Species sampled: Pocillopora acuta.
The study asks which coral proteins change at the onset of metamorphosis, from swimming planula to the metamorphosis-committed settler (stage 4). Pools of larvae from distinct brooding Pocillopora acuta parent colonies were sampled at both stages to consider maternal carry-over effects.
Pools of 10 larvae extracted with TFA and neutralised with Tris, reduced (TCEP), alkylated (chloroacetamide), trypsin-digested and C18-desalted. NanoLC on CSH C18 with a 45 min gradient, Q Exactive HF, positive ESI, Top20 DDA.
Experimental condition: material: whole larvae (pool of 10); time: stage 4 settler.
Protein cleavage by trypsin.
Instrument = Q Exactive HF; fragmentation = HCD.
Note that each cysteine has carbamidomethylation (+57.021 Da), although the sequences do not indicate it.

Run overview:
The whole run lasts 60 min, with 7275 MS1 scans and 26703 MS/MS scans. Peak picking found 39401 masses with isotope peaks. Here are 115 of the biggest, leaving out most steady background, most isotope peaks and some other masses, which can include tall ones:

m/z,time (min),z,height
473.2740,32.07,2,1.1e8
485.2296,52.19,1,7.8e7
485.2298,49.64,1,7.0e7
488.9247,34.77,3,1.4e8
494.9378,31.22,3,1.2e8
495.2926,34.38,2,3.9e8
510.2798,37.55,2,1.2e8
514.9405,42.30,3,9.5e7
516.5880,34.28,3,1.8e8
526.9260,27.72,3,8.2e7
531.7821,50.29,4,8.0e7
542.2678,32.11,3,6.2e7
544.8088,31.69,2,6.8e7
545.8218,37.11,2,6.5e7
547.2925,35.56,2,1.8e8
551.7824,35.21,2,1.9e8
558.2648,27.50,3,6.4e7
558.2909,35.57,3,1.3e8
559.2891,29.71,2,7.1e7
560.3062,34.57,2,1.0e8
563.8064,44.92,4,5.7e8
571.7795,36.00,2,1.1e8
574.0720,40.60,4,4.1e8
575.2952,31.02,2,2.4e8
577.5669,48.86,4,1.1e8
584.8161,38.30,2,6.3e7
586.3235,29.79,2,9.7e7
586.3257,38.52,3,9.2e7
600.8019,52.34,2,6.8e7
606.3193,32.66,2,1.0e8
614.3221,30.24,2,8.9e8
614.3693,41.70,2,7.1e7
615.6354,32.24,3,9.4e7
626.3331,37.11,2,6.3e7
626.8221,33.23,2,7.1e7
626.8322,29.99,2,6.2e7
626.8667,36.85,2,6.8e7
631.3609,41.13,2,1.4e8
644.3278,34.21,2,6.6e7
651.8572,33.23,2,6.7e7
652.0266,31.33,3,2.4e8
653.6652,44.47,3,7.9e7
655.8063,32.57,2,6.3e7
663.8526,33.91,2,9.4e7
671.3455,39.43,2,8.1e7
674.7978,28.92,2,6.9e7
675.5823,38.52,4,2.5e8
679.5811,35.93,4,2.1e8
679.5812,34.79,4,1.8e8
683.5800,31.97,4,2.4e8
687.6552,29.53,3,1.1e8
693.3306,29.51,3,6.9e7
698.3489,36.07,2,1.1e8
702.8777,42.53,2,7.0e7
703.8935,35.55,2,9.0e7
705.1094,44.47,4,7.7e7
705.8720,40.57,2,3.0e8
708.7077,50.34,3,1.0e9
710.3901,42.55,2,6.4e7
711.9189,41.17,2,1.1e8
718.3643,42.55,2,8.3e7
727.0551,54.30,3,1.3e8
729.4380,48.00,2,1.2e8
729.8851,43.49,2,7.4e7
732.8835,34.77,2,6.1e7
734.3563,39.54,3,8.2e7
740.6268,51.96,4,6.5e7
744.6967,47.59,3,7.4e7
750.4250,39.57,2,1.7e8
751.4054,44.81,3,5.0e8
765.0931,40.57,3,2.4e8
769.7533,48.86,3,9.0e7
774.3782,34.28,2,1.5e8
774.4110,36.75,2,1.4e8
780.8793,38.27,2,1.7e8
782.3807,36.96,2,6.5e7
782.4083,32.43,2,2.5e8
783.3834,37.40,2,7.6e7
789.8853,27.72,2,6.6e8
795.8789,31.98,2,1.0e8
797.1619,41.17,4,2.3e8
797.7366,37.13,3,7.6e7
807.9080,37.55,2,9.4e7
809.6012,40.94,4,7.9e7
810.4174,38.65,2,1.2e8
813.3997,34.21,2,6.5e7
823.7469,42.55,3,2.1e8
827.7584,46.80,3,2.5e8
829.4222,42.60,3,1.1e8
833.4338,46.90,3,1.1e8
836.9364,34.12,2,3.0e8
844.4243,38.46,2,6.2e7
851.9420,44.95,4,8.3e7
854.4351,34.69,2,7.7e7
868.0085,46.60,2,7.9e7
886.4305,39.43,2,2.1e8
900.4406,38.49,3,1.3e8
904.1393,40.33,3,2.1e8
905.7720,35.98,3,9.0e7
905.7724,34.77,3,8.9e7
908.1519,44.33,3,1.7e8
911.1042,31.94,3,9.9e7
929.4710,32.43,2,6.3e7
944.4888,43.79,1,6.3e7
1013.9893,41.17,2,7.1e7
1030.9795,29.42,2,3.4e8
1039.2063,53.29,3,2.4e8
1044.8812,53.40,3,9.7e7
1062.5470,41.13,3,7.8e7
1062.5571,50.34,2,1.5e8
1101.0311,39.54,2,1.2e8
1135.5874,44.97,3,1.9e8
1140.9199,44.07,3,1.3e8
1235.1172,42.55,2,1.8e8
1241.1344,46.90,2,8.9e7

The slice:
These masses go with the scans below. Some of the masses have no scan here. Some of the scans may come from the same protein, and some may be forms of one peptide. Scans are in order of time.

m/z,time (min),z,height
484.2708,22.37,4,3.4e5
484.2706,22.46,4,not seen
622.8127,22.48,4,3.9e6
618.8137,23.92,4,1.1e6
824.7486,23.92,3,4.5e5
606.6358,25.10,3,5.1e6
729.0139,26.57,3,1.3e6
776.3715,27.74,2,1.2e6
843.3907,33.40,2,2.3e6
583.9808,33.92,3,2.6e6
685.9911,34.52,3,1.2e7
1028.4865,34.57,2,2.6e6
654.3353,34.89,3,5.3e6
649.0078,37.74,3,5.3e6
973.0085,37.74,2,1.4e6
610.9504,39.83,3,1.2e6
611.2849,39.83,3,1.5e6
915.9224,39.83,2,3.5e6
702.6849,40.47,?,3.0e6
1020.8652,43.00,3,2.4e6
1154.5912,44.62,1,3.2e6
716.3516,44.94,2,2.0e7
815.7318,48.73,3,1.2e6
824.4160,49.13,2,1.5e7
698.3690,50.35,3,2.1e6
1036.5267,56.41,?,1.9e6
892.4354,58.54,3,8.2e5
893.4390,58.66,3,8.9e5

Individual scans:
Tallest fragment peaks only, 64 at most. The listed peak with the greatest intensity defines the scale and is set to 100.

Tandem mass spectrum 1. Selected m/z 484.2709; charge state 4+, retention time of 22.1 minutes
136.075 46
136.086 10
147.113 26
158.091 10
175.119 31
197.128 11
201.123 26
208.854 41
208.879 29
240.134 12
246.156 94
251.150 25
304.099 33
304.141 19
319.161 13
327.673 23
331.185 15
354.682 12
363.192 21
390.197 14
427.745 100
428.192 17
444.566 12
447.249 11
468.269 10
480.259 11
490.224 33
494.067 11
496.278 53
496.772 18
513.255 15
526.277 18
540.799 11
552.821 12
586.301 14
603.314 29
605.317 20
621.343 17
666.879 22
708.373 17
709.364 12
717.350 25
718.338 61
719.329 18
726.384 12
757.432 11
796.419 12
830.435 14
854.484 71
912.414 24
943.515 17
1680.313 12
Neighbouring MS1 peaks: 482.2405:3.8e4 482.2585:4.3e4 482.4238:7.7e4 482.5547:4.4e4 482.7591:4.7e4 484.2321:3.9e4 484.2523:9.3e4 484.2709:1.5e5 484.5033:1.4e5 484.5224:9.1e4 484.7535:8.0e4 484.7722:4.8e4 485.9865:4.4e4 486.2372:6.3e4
Marked peaks: y8++ at 427.745, y8 at 854.484, y9++ at 496.278, y1 at 147.113, b6 at 717.350, y12++ at 666.879, b8 at 943.515, int PGRPNV at 621.343, y9+++ at 331.185, b7 at 830.435, b2-NH3 at 240.134, y10++ at 552.821, y4 at 447.249, y7 at 757.432, b9++ at 540.799, precursor-CH4SO++++ at 468.269
Putative peptide: KQM(ox)VVDILHPGRPNVSK
Assignment confidence: confident, 99%
From: 40S ribosomal protein S24 (pdam_00007948, A0A3M6UFV7, Pocillopora damicornis)

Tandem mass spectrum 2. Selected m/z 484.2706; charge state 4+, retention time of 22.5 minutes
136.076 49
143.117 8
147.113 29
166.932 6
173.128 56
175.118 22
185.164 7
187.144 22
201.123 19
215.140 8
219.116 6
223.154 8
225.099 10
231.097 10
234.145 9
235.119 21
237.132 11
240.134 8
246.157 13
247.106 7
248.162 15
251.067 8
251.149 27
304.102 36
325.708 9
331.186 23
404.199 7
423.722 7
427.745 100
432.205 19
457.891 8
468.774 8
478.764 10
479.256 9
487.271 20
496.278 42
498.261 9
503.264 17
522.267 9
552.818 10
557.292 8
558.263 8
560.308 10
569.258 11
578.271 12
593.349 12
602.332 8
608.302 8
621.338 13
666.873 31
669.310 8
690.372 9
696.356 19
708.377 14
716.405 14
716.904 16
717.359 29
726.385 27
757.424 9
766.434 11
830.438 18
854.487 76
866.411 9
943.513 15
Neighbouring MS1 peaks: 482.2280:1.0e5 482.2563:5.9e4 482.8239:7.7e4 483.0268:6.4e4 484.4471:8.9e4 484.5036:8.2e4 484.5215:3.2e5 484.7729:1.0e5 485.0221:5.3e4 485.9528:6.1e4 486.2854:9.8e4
Same precursor as scan 1 and at about the same time. The peaks in common include that scan's y1, y7, y8, y8++, y9++, y9+++, y10++ and y12++.
Marked peaks: y8++ at 427.745, y8 at 854.487, y9++ at 496.278, y12++ at 666.873, b6 at 717.359, y1 at 147.113, int LH at 251.149, y9+++ at 331.186, int HP at 235.119, y9-H2O++ at 487.271, b7 at 830.438, b4 at 503.264, y13++ 13C at 716.904, y13++ at 716.405, y10++ at 552.818, y2 at 234.145, y7 at 757.424, b2-NH3 at 240.134, b5 at 602.332, int LH-CO at 223.154, b3 at 404.199
Putative peptide: KQM(ox)VVDILHPGRPNVSK
Assignment confidence: confident, 99%
From: 40S ribosomal protein S24 (pdam_00007948, A0A3M6UFV7, Pocillopora damicornis)

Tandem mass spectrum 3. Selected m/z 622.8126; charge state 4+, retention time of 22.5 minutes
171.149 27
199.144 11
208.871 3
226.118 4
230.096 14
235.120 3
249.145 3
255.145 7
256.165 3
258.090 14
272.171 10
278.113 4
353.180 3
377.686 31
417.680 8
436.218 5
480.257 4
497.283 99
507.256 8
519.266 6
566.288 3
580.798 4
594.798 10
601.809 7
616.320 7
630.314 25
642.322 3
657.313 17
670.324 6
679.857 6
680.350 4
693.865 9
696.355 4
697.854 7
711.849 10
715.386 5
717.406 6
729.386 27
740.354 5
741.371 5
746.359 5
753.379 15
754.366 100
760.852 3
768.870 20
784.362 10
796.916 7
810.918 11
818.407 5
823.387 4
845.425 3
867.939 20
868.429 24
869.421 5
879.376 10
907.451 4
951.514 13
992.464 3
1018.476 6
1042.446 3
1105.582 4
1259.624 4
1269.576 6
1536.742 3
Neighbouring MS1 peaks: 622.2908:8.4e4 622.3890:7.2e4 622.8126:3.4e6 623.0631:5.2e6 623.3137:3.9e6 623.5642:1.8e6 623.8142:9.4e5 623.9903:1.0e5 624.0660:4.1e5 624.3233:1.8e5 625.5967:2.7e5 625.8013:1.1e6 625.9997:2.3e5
Marked peaks: y6 at 754.366, y4 at 497.283, y6++ at 377.686, a2 at 171.149, b16++ at 729.386, b18++ at 867.939, y5 at 657.313, int PC at 258.090, int PC-CO at 230.096, b10 at 951.514, b17++ at 810.918, b2 at 199.144, y2 at 272.171, b15++ at 693.865, int P(ox)GPPAA at 507.256, y2-NH3 at 255.145, b8 at 717.406, int P(ox)GPPA at 436.218, b19-H2O++ at 907.451, y4-NH3 at 480.257, int PQ at 226.118, int YN at 278.113, y4++ at 249.145, y14-NH3++ at 760.852, int HP at 235.120, b3 at 256.165
Putative peptide: VVGPIGGHPHP(ox)GPPAAYNPCPQPR
Assignment confidence: doubtful, 35%
Not ruled out: VVGPIGGHPHPGPP(ox)AAYNPCPQPR (doubtful, 20%); VVGPIGGHPHPGP(ox)PAAYNPCPQPR (doubtful, 15%)
From: Uncharacterized protein (PMEA_00027653, A0AAU9XQI9, Pocillopora meandrina), if the peptide is right

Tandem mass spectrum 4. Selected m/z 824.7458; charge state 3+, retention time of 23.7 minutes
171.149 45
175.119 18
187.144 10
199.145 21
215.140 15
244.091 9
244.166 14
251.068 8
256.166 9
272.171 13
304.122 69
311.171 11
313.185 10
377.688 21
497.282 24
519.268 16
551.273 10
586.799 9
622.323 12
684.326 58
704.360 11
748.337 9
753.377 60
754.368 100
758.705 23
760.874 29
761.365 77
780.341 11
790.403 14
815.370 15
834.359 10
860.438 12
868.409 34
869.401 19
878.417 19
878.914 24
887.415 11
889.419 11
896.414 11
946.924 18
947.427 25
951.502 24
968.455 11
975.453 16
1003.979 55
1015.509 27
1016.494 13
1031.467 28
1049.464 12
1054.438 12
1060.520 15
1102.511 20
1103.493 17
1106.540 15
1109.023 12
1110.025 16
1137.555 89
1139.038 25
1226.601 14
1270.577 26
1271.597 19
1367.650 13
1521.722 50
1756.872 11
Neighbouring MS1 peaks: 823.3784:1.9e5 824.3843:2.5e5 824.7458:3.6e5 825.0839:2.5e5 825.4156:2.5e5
Marked peaks: y6 at 754.368, y22++ at 1137.555, y14++ at 761.365, y12++ at 684.326, y19++ at 1003.979, y14 at 1521.722, a2 at 171.149, y7 at 868.409, y8 at 1031.467, y11 at 1270.577, y16++ 13C at 878.914, b10 at 951.502, y4 at 497.282, y22+++ at 758.705, y6++ at 377.688, b2 at 199.145, y9 at 1102.511, y16++ at 878.417, y1 at 175.119, y18++ at 975.453, y20++ at 1060.520, y12 at 1367.650, y2 at 272.171, y21++ at 1109.023, b3 at 256.166
Putative peptide: VVGPIGGHPHPGPPAAYNPCPQPR
Assignment confidence: fairly confident, 90%
From: Uncharacterized protein (PMEA_00027653, A0AAU9XQI9, Pocillopora meandrina)

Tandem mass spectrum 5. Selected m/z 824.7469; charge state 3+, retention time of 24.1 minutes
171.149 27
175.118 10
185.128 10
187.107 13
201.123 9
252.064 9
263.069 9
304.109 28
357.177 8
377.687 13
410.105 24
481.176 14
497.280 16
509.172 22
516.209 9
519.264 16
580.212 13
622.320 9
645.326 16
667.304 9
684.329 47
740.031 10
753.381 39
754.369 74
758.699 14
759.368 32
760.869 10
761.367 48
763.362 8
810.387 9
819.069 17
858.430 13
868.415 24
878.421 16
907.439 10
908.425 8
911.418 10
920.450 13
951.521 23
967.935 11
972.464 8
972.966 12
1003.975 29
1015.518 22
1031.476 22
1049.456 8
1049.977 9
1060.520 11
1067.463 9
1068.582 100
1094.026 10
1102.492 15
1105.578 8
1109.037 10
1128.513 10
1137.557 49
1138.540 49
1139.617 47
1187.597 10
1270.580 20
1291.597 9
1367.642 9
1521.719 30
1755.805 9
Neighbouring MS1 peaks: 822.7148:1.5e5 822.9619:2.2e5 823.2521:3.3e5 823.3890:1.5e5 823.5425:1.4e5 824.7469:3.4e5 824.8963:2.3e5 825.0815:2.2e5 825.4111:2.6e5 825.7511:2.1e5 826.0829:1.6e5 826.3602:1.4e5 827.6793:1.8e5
The same precursor as scan 4 and at about the same time. Recurring here: scan 4's y14, y14++, y16++, y19++, y20++, y21++, y22++ and y22+++.
Marked peaks: y6 at 754.369, y22++ at 1137.557, y14++ at 761.367, y12++ at 684.329, y14 at 1521.719, y19++ at 1003.975, a2 at 171.149, y7 at 868.415, b10 at 951.521, y8 at 1031.476, y11 at 1270.580, precursor-NH3+++ at 819.069, y16++ at 878.421, y4 at 497.280, y9 at 1102.492, y22+++ at 758.699, y6++ at 377.687, y20++ at 1060.520, y1 at 175.118, y21++ at 1109.037, y12 at 1367.642, y16 at 1755.805, b12 at 1105.578
Putative peptide: VVGPIGGHPHPGPPAAYNPCPQPR
Assignment confidence: confident, 99%
From: Uncharacterized protein (PMEA_00027653, A0AAU9XQI9, Pocillopora meandrina)

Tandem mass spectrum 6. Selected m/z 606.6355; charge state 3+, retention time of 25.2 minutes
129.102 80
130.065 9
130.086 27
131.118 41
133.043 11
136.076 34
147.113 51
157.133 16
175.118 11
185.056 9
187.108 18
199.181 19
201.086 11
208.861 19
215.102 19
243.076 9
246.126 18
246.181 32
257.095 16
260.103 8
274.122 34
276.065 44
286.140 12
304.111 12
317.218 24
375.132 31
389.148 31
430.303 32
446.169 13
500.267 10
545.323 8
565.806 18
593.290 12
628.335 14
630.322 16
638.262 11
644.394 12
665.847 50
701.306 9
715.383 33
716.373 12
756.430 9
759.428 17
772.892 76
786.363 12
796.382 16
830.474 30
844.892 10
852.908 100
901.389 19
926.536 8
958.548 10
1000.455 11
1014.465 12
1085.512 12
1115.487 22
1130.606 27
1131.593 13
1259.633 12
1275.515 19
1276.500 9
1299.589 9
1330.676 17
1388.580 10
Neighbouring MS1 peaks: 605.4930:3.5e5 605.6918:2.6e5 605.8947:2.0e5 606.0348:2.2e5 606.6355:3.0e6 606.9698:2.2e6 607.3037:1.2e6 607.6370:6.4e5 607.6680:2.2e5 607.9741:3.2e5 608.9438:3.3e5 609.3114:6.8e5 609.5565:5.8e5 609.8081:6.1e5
Marked peaks: y16++ at 852.908, y1-H2O at 129.102, y15++ at 772.892, y1 at 147.113, y13++ at 665.847, int CD at 276.065, b2 at 274.122, y14++ at 715.383, y4 at 430.303, y2 at 246.181, int CDV at 375.132, b3 at 389.148, y1-NH3 at 130.086, y11 at 1130.606, y3 at 317.218, int DV at 215.102, int DV-CO at 187.108, y11++ at 565.806, a2 at 246.126, y13 at 1330.676, y7 at 759.428, y12++ at 630.322, int CDVA at 446.169, y12 at 1259.633, int DVA at 286.140, y6 at 644.394, int AE at 201.086, imm(C(cam)) at 133.043, y9 at 958.548, y5 at 545.323
Putative peptide: ICDVAEGDKADVDIAVK
Assignment confidence: confident, 99%
From: Aldehyde dehydrogenase domain-containing protein (pdam_00012855, A0A3M6UUA9, Pocillopora damicornis)

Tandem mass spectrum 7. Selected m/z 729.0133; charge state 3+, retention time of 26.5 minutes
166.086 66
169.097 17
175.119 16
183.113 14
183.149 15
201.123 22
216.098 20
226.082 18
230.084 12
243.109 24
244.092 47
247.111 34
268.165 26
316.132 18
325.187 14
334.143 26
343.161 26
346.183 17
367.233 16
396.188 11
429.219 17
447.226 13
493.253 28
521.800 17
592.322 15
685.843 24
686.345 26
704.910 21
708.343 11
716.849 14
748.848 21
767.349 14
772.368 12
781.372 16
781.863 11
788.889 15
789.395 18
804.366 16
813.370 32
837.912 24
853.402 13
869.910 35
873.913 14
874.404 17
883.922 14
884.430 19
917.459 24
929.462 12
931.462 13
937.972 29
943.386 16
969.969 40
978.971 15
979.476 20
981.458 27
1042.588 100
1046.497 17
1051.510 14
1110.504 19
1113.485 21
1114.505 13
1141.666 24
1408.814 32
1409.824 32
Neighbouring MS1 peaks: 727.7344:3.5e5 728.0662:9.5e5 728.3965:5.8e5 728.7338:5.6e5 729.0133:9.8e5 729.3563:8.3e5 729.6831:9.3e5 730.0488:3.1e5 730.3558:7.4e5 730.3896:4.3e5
Marked peaks: y19++ at 969.969, y17++ at 869.910, b2 at 247.111, y16++ at 813.370, y19-CH4SO++ at 937.972, y5 at 493.253, y10 at 981.458, b3 at 334.143, y17-CH4SO++ at 837.912, int GAN at 243.109, y18-H2O++ at 917.459, y15++ at 748.848, y11 at 1110.504, y8-CH4SO at 789.395, b3-H2O at 316.132, b4-H2O at 429.219, y4 at 346.183, y11-CH4SO at 1046.497, y16-CH4SO++ at 781.372, y1 at 175.119, y16-H2O++ at 804.366, y6 at 592.322, y15-CH4SO++ at 716.849, b2-CH4SO at 183.113, y8 at 853.402, b4 at 447.226
Putative peptide: VM(ox)SLIESGNKEGANM(ox)VFGGGR
Assignment confidence: fairly confident, 90%
From: Aldehyde dehydrogenase domain-containing protein (pdam_00012855, A0A3M6UUA9, Pocillopora damicornis)

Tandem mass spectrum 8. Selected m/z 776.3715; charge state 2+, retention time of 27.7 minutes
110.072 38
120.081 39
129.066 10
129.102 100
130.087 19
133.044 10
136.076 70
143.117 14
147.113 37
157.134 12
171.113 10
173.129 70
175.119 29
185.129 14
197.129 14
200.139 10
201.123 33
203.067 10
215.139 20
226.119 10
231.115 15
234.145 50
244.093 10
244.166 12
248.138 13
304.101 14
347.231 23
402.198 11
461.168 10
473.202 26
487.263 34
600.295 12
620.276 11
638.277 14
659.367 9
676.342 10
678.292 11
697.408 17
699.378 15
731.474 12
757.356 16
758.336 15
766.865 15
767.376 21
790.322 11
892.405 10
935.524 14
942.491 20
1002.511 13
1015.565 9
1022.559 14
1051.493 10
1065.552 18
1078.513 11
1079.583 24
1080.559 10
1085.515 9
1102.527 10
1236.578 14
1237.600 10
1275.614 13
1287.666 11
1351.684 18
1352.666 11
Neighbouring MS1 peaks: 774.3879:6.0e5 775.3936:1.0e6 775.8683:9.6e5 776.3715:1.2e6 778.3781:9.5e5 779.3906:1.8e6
Marked peaks: y1-H2O at 129.102, imm(F) at 120.081, y1 at 147.113, y2-NH3 at 201.123, y1-NH3 at 130.087, precursor-H2O++ at 766.865, y12 at 1275.614, a2 at 248.138, y9 at 1002.511, b4-NH3 at 461.168, y2-H2O at 200.139, y6 at 659.367
Putative peptide: QFSDADEVQAELAK picked at isotope +1
Assignment confidence: leaning, 80%
From: Coiled-coil domain-containing protein 62 (pdam_00009612, A0A3M6U045, Pocillopora damicornis), if the peptide is right

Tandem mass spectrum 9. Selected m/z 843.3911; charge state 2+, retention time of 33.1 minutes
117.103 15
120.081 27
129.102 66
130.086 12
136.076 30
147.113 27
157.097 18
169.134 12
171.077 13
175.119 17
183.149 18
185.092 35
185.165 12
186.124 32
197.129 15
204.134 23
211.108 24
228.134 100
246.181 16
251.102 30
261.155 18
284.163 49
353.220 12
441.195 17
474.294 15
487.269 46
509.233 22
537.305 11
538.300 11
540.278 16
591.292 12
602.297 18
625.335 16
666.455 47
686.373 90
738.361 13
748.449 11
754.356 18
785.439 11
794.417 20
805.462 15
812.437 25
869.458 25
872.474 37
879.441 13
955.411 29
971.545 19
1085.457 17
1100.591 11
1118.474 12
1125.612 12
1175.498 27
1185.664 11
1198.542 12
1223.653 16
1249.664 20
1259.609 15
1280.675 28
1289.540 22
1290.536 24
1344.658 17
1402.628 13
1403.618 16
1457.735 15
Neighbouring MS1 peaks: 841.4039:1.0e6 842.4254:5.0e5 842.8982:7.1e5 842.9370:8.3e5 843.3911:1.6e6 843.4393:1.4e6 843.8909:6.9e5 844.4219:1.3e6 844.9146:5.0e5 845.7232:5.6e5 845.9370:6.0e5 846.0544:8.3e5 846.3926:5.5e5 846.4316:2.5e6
Marked peaks: int GLG at 228.134, y1-H2O at 129.102, b3 at 284.163, b2 at 185.092, y2-H2O at 186.124, imm(Y) at 136.076, y9 at 955.411, y11 at 1175.498, y1 at 147.113, imm(F) at 120.081, y12 13C at 1290.536, y2 at 204.134, y12 at 1289.540, a2 at 157.097, y3 at 261.155, y13 at 1402.628, y7 at 738.361, y6 at 591.292, y1-NH3 at 130.086, y10 at 1118.474
Putative peptide: SPVLNGYGCFCGLGGK
Assignment confidence: confident, 99%
From: Phospholipase A2 (PMEA_00023645, A0AAU9XJP8, Pocillopora meandrina)

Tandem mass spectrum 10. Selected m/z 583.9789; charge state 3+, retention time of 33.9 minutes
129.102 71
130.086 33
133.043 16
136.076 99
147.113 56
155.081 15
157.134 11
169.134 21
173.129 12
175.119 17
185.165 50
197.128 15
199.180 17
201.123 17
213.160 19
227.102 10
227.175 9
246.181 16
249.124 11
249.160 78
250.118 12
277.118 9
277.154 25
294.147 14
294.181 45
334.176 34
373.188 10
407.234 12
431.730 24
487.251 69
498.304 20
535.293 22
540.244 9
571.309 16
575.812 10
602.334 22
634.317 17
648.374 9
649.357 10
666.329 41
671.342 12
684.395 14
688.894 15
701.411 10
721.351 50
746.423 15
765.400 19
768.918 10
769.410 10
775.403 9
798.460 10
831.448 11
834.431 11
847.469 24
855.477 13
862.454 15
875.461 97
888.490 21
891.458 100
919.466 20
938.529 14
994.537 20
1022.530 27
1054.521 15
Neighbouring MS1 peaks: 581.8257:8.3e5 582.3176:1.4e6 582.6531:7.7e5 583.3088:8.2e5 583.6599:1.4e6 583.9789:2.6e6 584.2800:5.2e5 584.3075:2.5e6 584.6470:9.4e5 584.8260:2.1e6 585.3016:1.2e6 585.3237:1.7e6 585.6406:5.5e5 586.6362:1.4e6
Marked peaks: y1-H2O at 129.102, y1 at 147.113, y5 at 666.329, y1-NH3 at 130.086, b5-H2O++ at 277.154, y7++ at 431.730, y5-CH4SO at 602.334, y4 at 535.293, b8 at 888.490, y8 at 919.466, y6 at 765.400, b5 at 571.309, y7 at 862.454, b6 at 684.395, y2 at 294.147, y8-CH4SO at 855.477, y3 at 407.234, b7 at 831.448, a2 at 157.134, int MQI at 373.188, y7-CH4SO at 798.460, y2-NH3 at 277.118
Putative peptide: IAKEEIFGPVMQIM(ox)K
Assignment confidence: confident, 99%
From: Aldehyde dehydrogenase domain-containing protein (pdam_00012855, A0A3M6UUA9, Pocillopora damicornis)
Likely co-fragmented peptide: IRLDFTEFK, 2+, precursor 584.82. Ions: y2 at 294.181, b4 at 498.304, y5 at 671.342, b6 at 746.423, b7 at 875.461, b8 at 1022.530

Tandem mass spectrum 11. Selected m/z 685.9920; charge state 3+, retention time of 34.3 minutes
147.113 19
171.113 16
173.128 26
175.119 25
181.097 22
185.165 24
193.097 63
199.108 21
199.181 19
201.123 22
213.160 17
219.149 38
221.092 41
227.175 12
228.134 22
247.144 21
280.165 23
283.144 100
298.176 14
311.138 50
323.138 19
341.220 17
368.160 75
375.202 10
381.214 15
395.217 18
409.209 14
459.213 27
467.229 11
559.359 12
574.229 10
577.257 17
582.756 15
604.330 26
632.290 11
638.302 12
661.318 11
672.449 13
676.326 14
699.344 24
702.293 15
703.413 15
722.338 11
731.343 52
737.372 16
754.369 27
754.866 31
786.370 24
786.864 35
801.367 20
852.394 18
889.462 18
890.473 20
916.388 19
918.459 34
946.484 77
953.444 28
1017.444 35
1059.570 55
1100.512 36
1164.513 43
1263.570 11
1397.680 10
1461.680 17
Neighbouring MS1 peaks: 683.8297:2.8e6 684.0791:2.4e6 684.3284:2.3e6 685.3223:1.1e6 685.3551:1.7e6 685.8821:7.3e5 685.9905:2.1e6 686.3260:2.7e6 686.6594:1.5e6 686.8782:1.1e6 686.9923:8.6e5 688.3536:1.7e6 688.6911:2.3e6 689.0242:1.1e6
Marked peaks: b3 at 368.160, a2 at 193.097, y12++ at 731.343, y9 at 1164.513, b2 at 221.092, y9-CH4SO at 1100.512, y8 at 1017.444, y13-NH3++ at 786.864, y8-CH4SO at 953.444, y3 at 459.213, y1 at 175.119, y12-CH4SO++ at 699.344, y13-H2O++ at 786.370, int PTV-H2O at 280.165, y6 at 801.367, y7 at 916.388, y7-CH4SO at 852.394, y3-CH4SO at 395.217, y12 at 1461.680, y6-CH4SO at 737.372, y9++ at 582.756, y5 at 702.293, int PTV at 298.176, y5-CH4SO at 638.302, y10 at 1263.570, int PTVFTD at 661.318, b4 at 467.229, y10++ at 632.290, y12-H2O++ at 722.338, int FVQ at 375.202, y12-CH4SO at 1397.680
Putative peptide: GYFVQPTVFTDVQDHM(ox)R
Assignment confidence: confident, 99%
From: Aldehyde dehydrogenase domain-containing protein (pdam_00012855, A0A3M6UUA9, Pocillopora damicornis)

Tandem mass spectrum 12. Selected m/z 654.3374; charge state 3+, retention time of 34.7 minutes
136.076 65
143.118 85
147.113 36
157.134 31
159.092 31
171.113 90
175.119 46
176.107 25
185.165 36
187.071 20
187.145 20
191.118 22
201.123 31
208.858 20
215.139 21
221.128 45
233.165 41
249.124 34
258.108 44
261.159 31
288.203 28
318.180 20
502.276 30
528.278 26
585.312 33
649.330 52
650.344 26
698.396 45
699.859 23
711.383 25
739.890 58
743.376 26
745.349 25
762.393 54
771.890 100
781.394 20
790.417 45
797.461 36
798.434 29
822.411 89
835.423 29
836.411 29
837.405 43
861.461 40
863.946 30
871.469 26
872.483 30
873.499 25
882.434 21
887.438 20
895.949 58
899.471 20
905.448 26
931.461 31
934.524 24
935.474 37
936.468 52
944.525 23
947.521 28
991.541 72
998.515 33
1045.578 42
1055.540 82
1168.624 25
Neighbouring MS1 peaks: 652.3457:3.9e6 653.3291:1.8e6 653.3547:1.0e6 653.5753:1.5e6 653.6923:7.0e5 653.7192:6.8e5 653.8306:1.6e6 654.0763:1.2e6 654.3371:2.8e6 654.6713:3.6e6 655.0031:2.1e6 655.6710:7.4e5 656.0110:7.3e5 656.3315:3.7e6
Marked peaks: y15++ at 771.890, b2 at 171.113, y16++ at 822.411, a2 at 143.118, y10 at 1055.540, y10-CH4SO at 991.541, y15-CH4SO++ at 739.890, y17++ at 895.949, y7 at 762.393, y12++ at 649.330, y1 at 175.119, y16-CH4SO++ at 790.417, y7-CH4SO at 698.396, y8 at 861.461, y8-CH4SO at 797.461, y6-CH4SO at 585.312, y9 at 998.515, y18++ at 931.461, y17-CH4SO++ at 863.946, y5 at 502.276, y10++ at 528.278, y14++ at 743.376, y14-CH4SO++ at 711.383, y11 at 1168.624, y9-CH4SO at 934.524, y13++ at 699.859, y17-NH3++ at 887.438, b3 at 318.180, y18-CH4SO++ at 899.471
Putative peptide: VAFTGSTEIGHVIM(ox)QAAGR
Assignment confidence: confident, 99%
From: Aldehyde dehydrogenase domain-containing protein (pdam_00012855, A0A3M6UUA9, Pocillopora damicornis)

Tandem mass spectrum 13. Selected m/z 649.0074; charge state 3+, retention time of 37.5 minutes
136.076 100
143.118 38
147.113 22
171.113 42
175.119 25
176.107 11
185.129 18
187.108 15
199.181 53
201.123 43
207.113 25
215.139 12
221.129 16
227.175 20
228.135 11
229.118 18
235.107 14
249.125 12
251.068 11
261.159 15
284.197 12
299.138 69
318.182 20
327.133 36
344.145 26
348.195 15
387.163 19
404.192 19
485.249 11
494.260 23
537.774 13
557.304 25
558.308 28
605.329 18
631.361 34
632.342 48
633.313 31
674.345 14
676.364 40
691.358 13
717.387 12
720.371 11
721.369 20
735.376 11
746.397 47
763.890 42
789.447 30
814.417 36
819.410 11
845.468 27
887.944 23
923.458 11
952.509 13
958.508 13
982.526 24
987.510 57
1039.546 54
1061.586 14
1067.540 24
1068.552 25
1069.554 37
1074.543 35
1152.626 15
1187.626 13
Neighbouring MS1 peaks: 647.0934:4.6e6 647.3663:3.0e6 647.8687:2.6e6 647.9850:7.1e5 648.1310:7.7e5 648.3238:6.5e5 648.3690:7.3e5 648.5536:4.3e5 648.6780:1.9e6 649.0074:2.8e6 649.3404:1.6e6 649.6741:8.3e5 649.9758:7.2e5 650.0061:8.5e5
Relative to scan 12, the neutral mass is about 15.99 Da lighter. The peaks in common include that scan's b2, b3 and y1. Moved by the same mass: scan 12's y7 to 746.397, y8 to 845.468, y9 to 982.526, y10 to 1039.546, y11 to 1152.626.
Marked peaks: y10 at 1039.546, y12-H2O++ at 632.342, y7 at 746.397, y15++ at 763.890, b2 at 171.113, a2 at 143.118, y16++ at 814.417, y6 at 633.313, y8 at 845.468, y1 at 175.119, y9 at 982.526, y17++ at 887.944, b3 at 318.182, y11 at 1152.626, y18++ at 923.458, y5-NH3 at 485.249, y14++ at 735.376
Putative peptide: VAFTGSTEIGHVIMQAAGR
Assignment confidence: fairly confident, 90%
From: Aldehyde dehydrogenase domain-containing protein (pdam_00012855, A0A3M6UUA9, Pocillopora damicornis)

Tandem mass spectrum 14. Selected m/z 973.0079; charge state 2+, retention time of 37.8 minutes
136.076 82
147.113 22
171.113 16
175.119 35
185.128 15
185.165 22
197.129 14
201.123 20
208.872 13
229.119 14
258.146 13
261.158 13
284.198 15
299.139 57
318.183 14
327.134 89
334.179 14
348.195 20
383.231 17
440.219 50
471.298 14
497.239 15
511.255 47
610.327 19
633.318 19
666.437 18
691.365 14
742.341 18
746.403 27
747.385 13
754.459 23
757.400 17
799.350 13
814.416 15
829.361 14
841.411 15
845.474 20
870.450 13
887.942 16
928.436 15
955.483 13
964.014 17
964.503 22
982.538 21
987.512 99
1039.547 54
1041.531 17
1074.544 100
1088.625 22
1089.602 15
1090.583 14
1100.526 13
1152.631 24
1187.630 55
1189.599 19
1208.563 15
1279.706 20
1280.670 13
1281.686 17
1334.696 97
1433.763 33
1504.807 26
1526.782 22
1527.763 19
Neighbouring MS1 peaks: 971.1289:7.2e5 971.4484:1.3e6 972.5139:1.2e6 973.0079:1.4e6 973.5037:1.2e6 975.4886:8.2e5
The same neutral mass as scan 13, at another charge and at about the same time. Shared peaks include scan 13's y6, y7, y8, y9, y10, y11, y16++ and y17++.
Marked peaks: y10 at 1039.547, y1 at 175.119, y7 at 746.403, y11 at 1152.631, precursor-NH3++ at 964.503, y15 at 1526.782, y9 at 982.538, y8 at 845.474, y6 at 633.318, y12 at 1281.686, precursor-H2O++ at 964.014, y17++ at 887.942, b2 at 171.113, y16++ at 814.416, b3 at 318.183, b11 at 1100.526
Putative peptide: VAFTGSTEIGHVIMQAAGR
Assignment confidence: fairly confident, 90%
From: Aldehyde dehydrogenase domain-containing protein (pdam_00012855, A0A3M6UUA9, Pocillopora damicornis)
Likely co-fragmented peptide: YYIAVFLSPAQSDDKVK, 2+, precursor 972.51. Ions: y1 at 147.113, b2 at 327.134, b3 at 440.219, b4 at 511.255, b5 at 610.327, y6 at 691.365, b6 at 757.400, y9 at 987.512, y10 at 1074.544, y11 at 1187.630, y12 at 1334.696, y13 at 1433.763, y14 at 1504.807

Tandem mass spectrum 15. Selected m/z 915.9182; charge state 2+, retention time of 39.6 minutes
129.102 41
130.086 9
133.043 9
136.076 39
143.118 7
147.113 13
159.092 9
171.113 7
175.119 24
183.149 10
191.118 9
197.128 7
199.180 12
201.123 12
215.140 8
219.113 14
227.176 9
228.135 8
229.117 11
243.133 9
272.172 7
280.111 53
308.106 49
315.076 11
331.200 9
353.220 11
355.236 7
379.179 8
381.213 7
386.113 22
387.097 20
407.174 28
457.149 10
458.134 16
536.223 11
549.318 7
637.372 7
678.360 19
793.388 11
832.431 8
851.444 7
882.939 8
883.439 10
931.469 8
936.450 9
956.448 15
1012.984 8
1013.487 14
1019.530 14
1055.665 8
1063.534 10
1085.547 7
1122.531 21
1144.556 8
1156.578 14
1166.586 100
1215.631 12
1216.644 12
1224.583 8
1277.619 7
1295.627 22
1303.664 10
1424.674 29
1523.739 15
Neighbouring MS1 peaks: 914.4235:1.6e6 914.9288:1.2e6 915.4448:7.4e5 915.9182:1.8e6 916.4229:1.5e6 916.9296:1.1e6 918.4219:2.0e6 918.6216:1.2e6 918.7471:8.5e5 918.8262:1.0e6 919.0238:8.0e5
Marked peaks: y9 at 1166.586, a2 at 280.111, b2 at 308.106, imm(Y) at 136.076, y11 at 1424.674, b3 at 407.174, y1 at 175.119, y10 at 1295.627, y5 at 678.360, y7 at 956.448, y12 at 1523.739, int VE-CO at 201.123, y6 at 793.388, b4 at 536.223, int VE at 229.117, a1 at 133.043, int VQ at 228.135, a3 at 379.179, y10-H2O at 1277.619, y4 at 549.318
Putative peptide: CFVEEPIYDEFVQR
Assignment confidence: confident, 99%
From: Aldehyde dehydrogenase domain-containing protein (pdam_00012855, A0A3M6UUA9, Pocillopora damicornis)

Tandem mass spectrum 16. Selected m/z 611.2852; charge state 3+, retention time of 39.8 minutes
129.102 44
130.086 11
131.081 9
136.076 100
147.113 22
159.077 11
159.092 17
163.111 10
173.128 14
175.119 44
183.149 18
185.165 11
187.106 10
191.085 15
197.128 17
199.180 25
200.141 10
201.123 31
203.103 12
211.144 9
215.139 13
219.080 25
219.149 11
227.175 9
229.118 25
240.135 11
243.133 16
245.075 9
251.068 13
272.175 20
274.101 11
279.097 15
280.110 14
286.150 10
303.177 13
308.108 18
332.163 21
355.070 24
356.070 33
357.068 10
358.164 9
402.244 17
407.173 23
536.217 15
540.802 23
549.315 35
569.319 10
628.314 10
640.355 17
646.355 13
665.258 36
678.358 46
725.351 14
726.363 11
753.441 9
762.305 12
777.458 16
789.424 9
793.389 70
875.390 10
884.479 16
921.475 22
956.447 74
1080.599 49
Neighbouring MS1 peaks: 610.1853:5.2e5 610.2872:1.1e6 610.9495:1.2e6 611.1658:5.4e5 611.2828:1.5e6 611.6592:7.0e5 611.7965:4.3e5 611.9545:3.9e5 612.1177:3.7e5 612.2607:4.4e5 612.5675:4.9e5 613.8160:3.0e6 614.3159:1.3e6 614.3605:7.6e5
Marked peaks: imm(Y) at 136.076, y7 at 956.447, y6 at 793.389, y5 at 678.358, y1 at 175.119, b5 at 665.258, y4 at 549.315, int VE-CO at 201.123, int VE at 229.118, b3 at 407.173, b2 at 308.108, int PI-CO at 183.149, y3 at 402.244, b4 at 536.217, int YD at 279.097, a2 at 280.110, y2 at 303.177, b6 at 762.305, y2-NH3 at 286.150, b7 at 875.390, int DE at 245.075, int PI at 211.144, int VEE at 358.164
Putative peptide: CFVEEPIYDEFVQR picked at isotope +1
Assignment confidence: confident, 99%
From: Aldehyde dehydrogenase domain-containing protein (pdam_00012855, A0A3M6UUA9, Pocillopora damicornis)

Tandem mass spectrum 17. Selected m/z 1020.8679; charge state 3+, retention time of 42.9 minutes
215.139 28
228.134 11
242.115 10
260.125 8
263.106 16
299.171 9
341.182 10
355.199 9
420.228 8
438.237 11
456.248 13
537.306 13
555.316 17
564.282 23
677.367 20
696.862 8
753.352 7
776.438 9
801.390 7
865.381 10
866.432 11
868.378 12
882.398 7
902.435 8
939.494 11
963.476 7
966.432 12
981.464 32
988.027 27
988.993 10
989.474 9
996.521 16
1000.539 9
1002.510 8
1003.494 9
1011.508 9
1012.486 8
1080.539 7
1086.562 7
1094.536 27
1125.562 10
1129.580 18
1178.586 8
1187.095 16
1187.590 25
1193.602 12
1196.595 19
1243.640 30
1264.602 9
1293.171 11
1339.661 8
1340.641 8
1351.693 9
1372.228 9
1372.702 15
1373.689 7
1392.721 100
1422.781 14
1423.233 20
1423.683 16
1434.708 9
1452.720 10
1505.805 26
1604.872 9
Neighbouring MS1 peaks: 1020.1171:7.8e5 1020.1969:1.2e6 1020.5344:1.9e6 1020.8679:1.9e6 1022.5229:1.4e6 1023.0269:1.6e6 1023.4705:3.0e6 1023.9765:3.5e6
Marked peaks: no ion series assigned
Putative peptide: unknown

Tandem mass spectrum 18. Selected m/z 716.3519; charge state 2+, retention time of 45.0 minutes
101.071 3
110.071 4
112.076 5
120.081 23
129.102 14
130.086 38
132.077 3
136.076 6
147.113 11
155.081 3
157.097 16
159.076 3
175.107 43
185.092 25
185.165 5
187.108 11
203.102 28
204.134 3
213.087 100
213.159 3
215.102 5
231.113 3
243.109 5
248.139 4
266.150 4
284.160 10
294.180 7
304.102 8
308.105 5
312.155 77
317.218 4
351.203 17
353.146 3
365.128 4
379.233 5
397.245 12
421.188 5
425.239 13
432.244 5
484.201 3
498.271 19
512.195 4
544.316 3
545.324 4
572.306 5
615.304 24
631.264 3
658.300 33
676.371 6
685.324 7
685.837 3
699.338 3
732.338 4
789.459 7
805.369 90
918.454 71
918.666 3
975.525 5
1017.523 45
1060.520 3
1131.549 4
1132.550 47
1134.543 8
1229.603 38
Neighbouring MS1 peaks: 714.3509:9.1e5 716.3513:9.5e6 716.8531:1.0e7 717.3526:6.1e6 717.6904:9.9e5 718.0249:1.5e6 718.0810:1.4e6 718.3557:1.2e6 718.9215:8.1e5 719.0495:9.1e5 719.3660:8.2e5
Marked peaks: int PD at 213.087, y6 at 805.369, int PDV at 312.155, y7 at 918.454, y9 at 1132.550, y8 at 1017.523, a2 at 175.107, y1-NH3 at 130.086, y10 at 1229.603, y5 at 658.300, b2 at 203.102, b2-H2O at 185.092, y10++ at 615.304, imm(F) at 120.081, y4 at 498.271, y3 at 351.203, y1-H2O at 129.102, int PDVI at 425.239, int DV-CO at 187.108, y1 at 147.113, y2 at 294.180, int VI-CO at 185.165, int PDVIF at 572.306, int FC at 308.105, int DV at 215.102, int IFC at 421.188, int CFG at 365.128, int PDVIFC at 732.338, int FCFG at 512.195, int VI at 213.159
Putative peptide: TTPDVIFCFGFK
Assignment confidence: confident, 99%
From: 40S ribosomal protein S24 (pdam_00007948, A0A3M6UFV7, Pocillopora damicornis)

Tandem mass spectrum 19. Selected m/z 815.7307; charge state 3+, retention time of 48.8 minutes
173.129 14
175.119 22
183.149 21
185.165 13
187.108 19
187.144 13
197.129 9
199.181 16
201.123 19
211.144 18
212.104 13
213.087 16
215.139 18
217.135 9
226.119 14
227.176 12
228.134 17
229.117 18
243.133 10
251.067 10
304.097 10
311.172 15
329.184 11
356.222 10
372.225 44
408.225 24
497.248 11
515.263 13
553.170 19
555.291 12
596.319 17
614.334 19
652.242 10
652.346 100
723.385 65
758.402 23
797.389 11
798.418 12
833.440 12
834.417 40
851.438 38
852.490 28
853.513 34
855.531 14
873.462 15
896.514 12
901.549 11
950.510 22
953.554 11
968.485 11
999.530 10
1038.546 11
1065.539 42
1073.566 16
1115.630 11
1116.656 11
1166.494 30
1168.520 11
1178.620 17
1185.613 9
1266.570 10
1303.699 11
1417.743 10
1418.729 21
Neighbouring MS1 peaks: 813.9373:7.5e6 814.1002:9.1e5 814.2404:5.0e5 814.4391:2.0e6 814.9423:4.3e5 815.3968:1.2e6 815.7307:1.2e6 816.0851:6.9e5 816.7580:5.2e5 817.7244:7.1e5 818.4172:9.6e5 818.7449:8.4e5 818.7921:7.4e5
Marked peaks: y6 at 652.346, y7 at 723.385, y10 at 1065.539, y8-NH3 at 834.417, y8 at 851.438, b10 at 1166.494, y4 at 408.225, y9 at 950.510, int TV at 201.123, int NCYD at 553.170, b6 at 614.334, int LD at 229.117, y11 at 1178.620, int VQ at 228.134, b6-H2O at 596.319, b4-H2O at 311.172, int TV-CO at 173.129, b5 at 515.263, b3-H2O at 212.104, y5 at 555.291, b4 at 329.184, b5-H2O at 497.248
Putative peptide: AGTVWVNCYDVLDVQAPFGGFK picked at isotope +2
Assignment confidence: confident, 99%
From: Aldehyde dehydrogenase domain-containing protein (pdam_00012855, A0A3M6UUA9, Pocillopora damicornis)

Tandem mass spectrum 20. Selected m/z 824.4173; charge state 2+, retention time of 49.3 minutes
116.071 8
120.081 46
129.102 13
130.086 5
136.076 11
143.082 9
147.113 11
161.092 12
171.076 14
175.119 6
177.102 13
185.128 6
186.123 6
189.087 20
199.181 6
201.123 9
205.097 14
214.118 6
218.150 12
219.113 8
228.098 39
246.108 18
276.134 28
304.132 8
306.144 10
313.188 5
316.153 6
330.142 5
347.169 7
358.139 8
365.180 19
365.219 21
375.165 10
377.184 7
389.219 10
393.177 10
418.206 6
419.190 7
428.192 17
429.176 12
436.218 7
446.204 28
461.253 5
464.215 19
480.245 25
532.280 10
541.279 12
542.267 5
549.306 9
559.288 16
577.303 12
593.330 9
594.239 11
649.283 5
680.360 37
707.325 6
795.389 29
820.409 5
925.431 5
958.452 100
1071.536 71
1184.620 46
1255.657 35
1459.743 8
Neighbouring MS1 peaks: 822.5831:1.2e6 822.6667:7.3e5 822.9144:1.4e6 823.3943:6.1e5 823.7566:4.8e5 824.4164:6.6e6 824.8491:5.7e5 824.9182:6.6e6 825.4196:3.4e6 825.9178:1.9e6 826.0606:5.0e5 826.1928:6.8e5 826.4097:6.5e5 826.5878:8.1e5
Marked peaks: y8 at 958.452, y9 at 1071.536, imm(F) at 120.081, y10 at 1184.620, b3-H2O at 228.098, y6 at 680.360, y11 at 1255.657, y7 at 795.389, b5-H2O at 446.204, int GFA at 276.134, y4 at 480.245, y3 at 365.219, b2 at 189.087, a4 at 365.180, b5 at 464.215, b3 at 246.108, b6-H2O at 559.288, b2-H2O at 171.076, int GF at 205.097, y1-H2O at 129.102, int GF-CO at 177.102, b6 at 577.303, y2 at 218.150, a2 at 161.092, y1 at 147.113, imm(Y) at 136.076, int GFAL at 389.219, b4 at 393.177, int TGF at 306.144, b4-H2O at 375.165, y5 at 593.330, y2-NH3 at 201.123, a6 at 549.306, y13 at 1459.743, int FA at 219.113, int TGFA at 377.184, a5 at 436.218, int DSL at 316.153, int AL at 185.128, y1-NH3 at 130.086
Putative peptide: STGFALIYDSLDFAK
Assignment confidence: confident, 99%
From: 40S ribosomal protein S24 (pdam_00007948, A0A3M6UFV7, Pocillopora damicornis)

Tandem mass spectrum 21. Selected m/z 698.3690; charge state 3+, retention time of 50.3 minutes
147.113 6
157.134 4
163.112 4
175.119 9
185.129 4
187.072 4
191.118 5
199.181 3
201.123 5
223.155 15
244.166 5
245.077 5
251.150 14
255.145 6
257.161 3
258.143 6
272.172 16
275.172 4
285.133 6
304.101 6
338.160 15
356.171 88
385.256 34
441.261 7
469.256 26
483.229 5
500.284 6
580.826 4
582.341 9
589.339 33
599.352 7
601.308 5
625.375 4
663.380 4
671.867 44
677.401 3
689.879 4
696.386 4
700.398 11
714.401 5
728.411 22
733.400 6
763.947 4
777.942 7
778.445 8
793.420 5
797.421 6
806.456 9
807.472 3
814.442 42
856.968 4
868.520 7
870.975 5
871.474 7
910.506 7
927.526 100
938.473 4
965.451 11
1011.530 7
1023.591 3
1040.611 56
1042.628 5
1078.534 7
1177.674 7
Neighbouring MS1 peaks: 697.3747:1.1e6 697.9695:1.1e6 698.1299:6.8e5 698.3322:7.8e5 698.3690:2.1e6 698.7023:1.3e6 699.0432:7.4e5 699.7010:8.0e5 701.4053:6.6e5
Marked peaks: no ion series assigned
Putative peptide: unassigned

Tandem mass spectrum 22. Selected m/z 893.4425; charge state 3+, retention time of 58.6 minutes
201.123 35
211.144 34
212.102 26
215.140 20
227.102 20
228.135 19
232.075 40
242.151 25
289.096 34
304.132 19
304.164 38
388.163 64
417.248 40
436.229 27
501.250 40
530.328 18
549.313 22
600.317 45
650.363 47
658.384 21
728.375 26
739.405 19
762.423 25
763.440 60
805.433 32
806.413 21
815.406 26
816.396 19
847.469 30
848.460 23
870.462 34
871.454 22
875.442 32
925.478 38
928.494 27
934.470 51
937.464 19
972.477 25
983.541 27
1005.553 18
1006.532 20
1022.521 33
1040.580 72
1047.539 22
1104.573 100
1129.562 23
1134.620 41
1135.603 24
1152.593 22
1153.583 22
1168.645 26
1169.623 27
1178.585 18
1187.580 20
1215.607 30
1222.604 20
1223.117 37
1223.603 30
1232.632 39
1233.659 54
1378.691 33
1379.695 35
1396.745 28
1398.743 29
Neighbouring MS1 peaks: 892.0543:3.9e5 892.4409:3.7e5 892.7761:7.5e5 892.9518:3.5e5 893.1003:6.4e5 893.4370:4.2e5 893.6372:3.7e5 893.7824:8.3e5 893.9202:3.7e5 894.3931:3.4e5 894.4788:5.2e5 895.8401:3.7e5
Marked peaks: y6 at 763.440, y5 at 650.363, y9 at 1134.620, b2 at 232.075, y11-NH3 at 1379.695, y17++ at 1022.521, y11 at 1396.745, y15++ at 928.494, y3 at 436.229, y21+++ at 815.406, y19++ at 1129.562, y4 at 549.313, y21++ at 1222.604, y8 at 1005.553, y20-NH3++ at 1178.585
Putative peptide: ACADTITSDSEKYVEELLTLFNR picked at isotope +3
Assignment confidence: confident, 99%
From: Cullin-5 (pdam_00001550, A0A3M6U4T9, Pocillopora damicornis)

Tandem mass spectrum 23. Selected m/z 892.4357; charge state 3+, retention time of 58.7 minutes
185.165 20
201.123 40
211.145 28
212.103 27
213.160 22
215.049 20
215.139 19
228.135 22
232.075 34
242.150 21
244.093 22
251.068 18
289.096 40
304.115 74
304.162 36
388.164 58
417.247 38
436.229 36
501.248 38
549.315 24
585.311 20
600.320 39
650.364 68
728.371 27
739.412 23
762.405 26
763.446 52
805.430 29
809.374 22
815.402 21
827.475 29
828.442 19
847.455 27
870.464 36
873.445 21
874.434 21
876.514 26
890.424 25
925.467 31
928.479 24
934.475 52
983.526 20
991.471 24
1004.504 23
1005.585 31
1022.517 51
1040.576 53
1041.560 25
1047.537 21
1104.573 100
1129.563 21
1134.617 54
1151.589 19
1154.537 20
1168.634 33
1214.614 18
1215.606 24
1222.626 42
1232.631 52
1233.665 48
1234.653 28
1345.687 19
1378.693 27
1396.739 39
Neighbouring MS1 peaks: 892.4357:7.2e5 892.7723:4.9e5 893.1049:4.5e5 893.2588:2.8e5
Marked peaks: int TSD at 304.115, y5 at 650.364, y9 at 1134.617, y6 at 763.446, y17++ at 1022.517, y10 at 1233.665, y21++ at 1222.626, y11 at 1396.739, y3 at 436.229, b2 at 232.075, y8 at 1005.585, y7 at 876.514, y4 at 549.315, y15++ at 928.479, y19++ at 1129.563
Putative peptide: ACADTITSDSEKYVEELLTLFNR
Assignment confidence: confident, 99%
From: Cullin-5 (pdam_00001550, A0A3M6U4T9, Pocillopora damicornis)

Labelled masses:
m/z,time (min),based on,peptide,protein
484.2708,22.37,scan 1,KQM(ox)VVDILHPGRPNVSK,40S ribosomal protein S24 (A0A3M6UFV7)
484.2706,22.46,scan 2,KQM(ox)VVDILHPGRPNVSK,40S ribosomal protein S24 (A0A3M6UFV7)
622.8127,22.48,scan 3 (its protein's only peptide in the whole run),VVGPIGGHPHP(ox)GPPAAYNPCPQPR (only a guess),"Uncharacterized protein (A0AAU9XQI9), if the peptide is right (rests on one peptide)"
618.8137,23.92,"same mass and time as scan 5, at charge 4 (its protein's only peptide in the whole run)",VVGPIGGHPHPGPPAAYNPCPQPR,Uncharacterized protein (A0AAU9XQI9) (rests on one peptide)
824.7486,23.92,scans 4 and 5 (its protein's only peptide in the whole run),VVGPIGGHPHPGPPAAYNPCPQPR,Uncharacterized protein (A0AAU9XQI9) (rests on one peptide)
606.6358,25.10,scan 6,ICDVAEGDKADVDIAVK,Aldehyde dehydrogenase domain-containing protein (A0A3M6UUA9)
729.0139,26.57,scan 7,VM(ox)SLIESGNKEGANM(ox)VFGGGR,Aldehyde dehydrogenase domain-containing protein (A0A3M6UUA9)
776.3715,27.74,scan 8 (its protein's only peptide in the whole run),QFSDADEVQAELAK picked at isotope +1 (uncertain),"Coiled-coil domain-containing protein 62 (A0A3M6U045), if the peptide is right (rests on one peptide)"
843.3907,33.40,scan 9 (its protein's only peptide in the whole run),SPVLNGYGCFCGLGGK,Phospholipase A2 (A0AAU9XJP8) (rests on one peptide)
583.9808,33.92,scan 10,IAKEEIFGPVMQIM(ox)K,Aldehyde dehydrogenase domain-containing protein (A0A3M6UUA9)
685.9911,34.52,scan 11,GYFVQPTVFTDVQDHM(ox)R,Aldehyde dehydrogenase domain-containing protein (A0A3M6UUA9)
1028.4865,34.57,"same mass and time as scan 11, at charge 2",GYFVQPTVFTDVQDHM(ox)R,Aldehyde dehydrogenase domain-containing protein (A0A3M6UUA9)
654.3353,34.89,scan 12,VAFTGSTEIGHVIM(ox)QAAGR,Aldehyde dehydrogenase domain-containing protein (A0A3M6UUA9)
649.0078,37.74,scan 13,VAFTGSTEIGHVIMQAAGR,Aldehyde dehydrogenase domain-containing protein (A0A3M6UUA9)
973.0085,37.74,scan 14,VAFTGSTEIGHVIMQAAGR,Aldehyde dehydrogenase domain-containing protein (A0A3M6UUA9)
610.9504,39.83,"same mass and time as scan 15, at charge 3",CFVEEPIYDEFVQR,Aldehyde dehydrogenase domain-containing protein (A0A3M6UUA9)
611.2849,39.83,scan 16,CFVEEPIYDEFVQR picked at isotope +1,Aldehyde dehydrogenase domain-containing protein (A0A3M6UUA9)
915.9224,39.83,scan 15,CFVEEPIYDEFVQR,Aldehyde dehydrogenase domain-containing protein (A0A3M6UUA9)
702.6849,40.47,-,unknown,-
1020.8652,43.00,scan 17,unknown,-
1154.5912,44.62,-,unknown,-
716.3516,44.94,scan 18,TTPDVIFCFGFK,40S ribosomal protein S24 (A0A3M6UFV7)
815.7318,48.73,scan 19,AGTVWVNCYDVLDVQAPFGGFK picked at isotope +2,Aldehyde dehydrogenase domain-containing protein (A0A3M6UUA9)
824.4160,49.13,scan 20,STGFALIYDSLDFAK,40S ribosomal protein S24 (A0A3M6UFV7)
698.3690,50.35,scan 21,unknown,-
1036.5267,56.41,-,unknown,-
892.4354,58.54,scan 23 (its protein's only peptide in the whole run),ACADTITSDSEKYVEELLTLFNR,Cullin-5 (A0A3M6U4T9) (rests on one peptide)
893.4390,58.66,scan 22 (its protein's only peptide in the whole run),ACADTITSDSEKYVEELLTLFNR picked at isotope +3,Cullin-5 (A0A3M6U4T9) (rests on one peptide)

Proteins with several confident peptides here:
- Scans 1, 2, 18 and 20: 3 peptides of 40S ribosomal protein S24 (pdam_00007948, A0A3M6UFV7, Pocillopora damicornis). These scans cover residues 22-38, 51-62 and 70-84 of its 132 residues.
- Scans 6, 7, 10, 11, 12, 13, 14, 15, 16 and 19: 7 peptides of Aldehyde dehydrogenase domain-containing protein (pdam_00012855, A0A3M6UUA9, Pocillopora damicornis). These scans cover residues 75-91, 268-286, 335-348, 380-400, 405-436 and 475-496 of its 531 residues.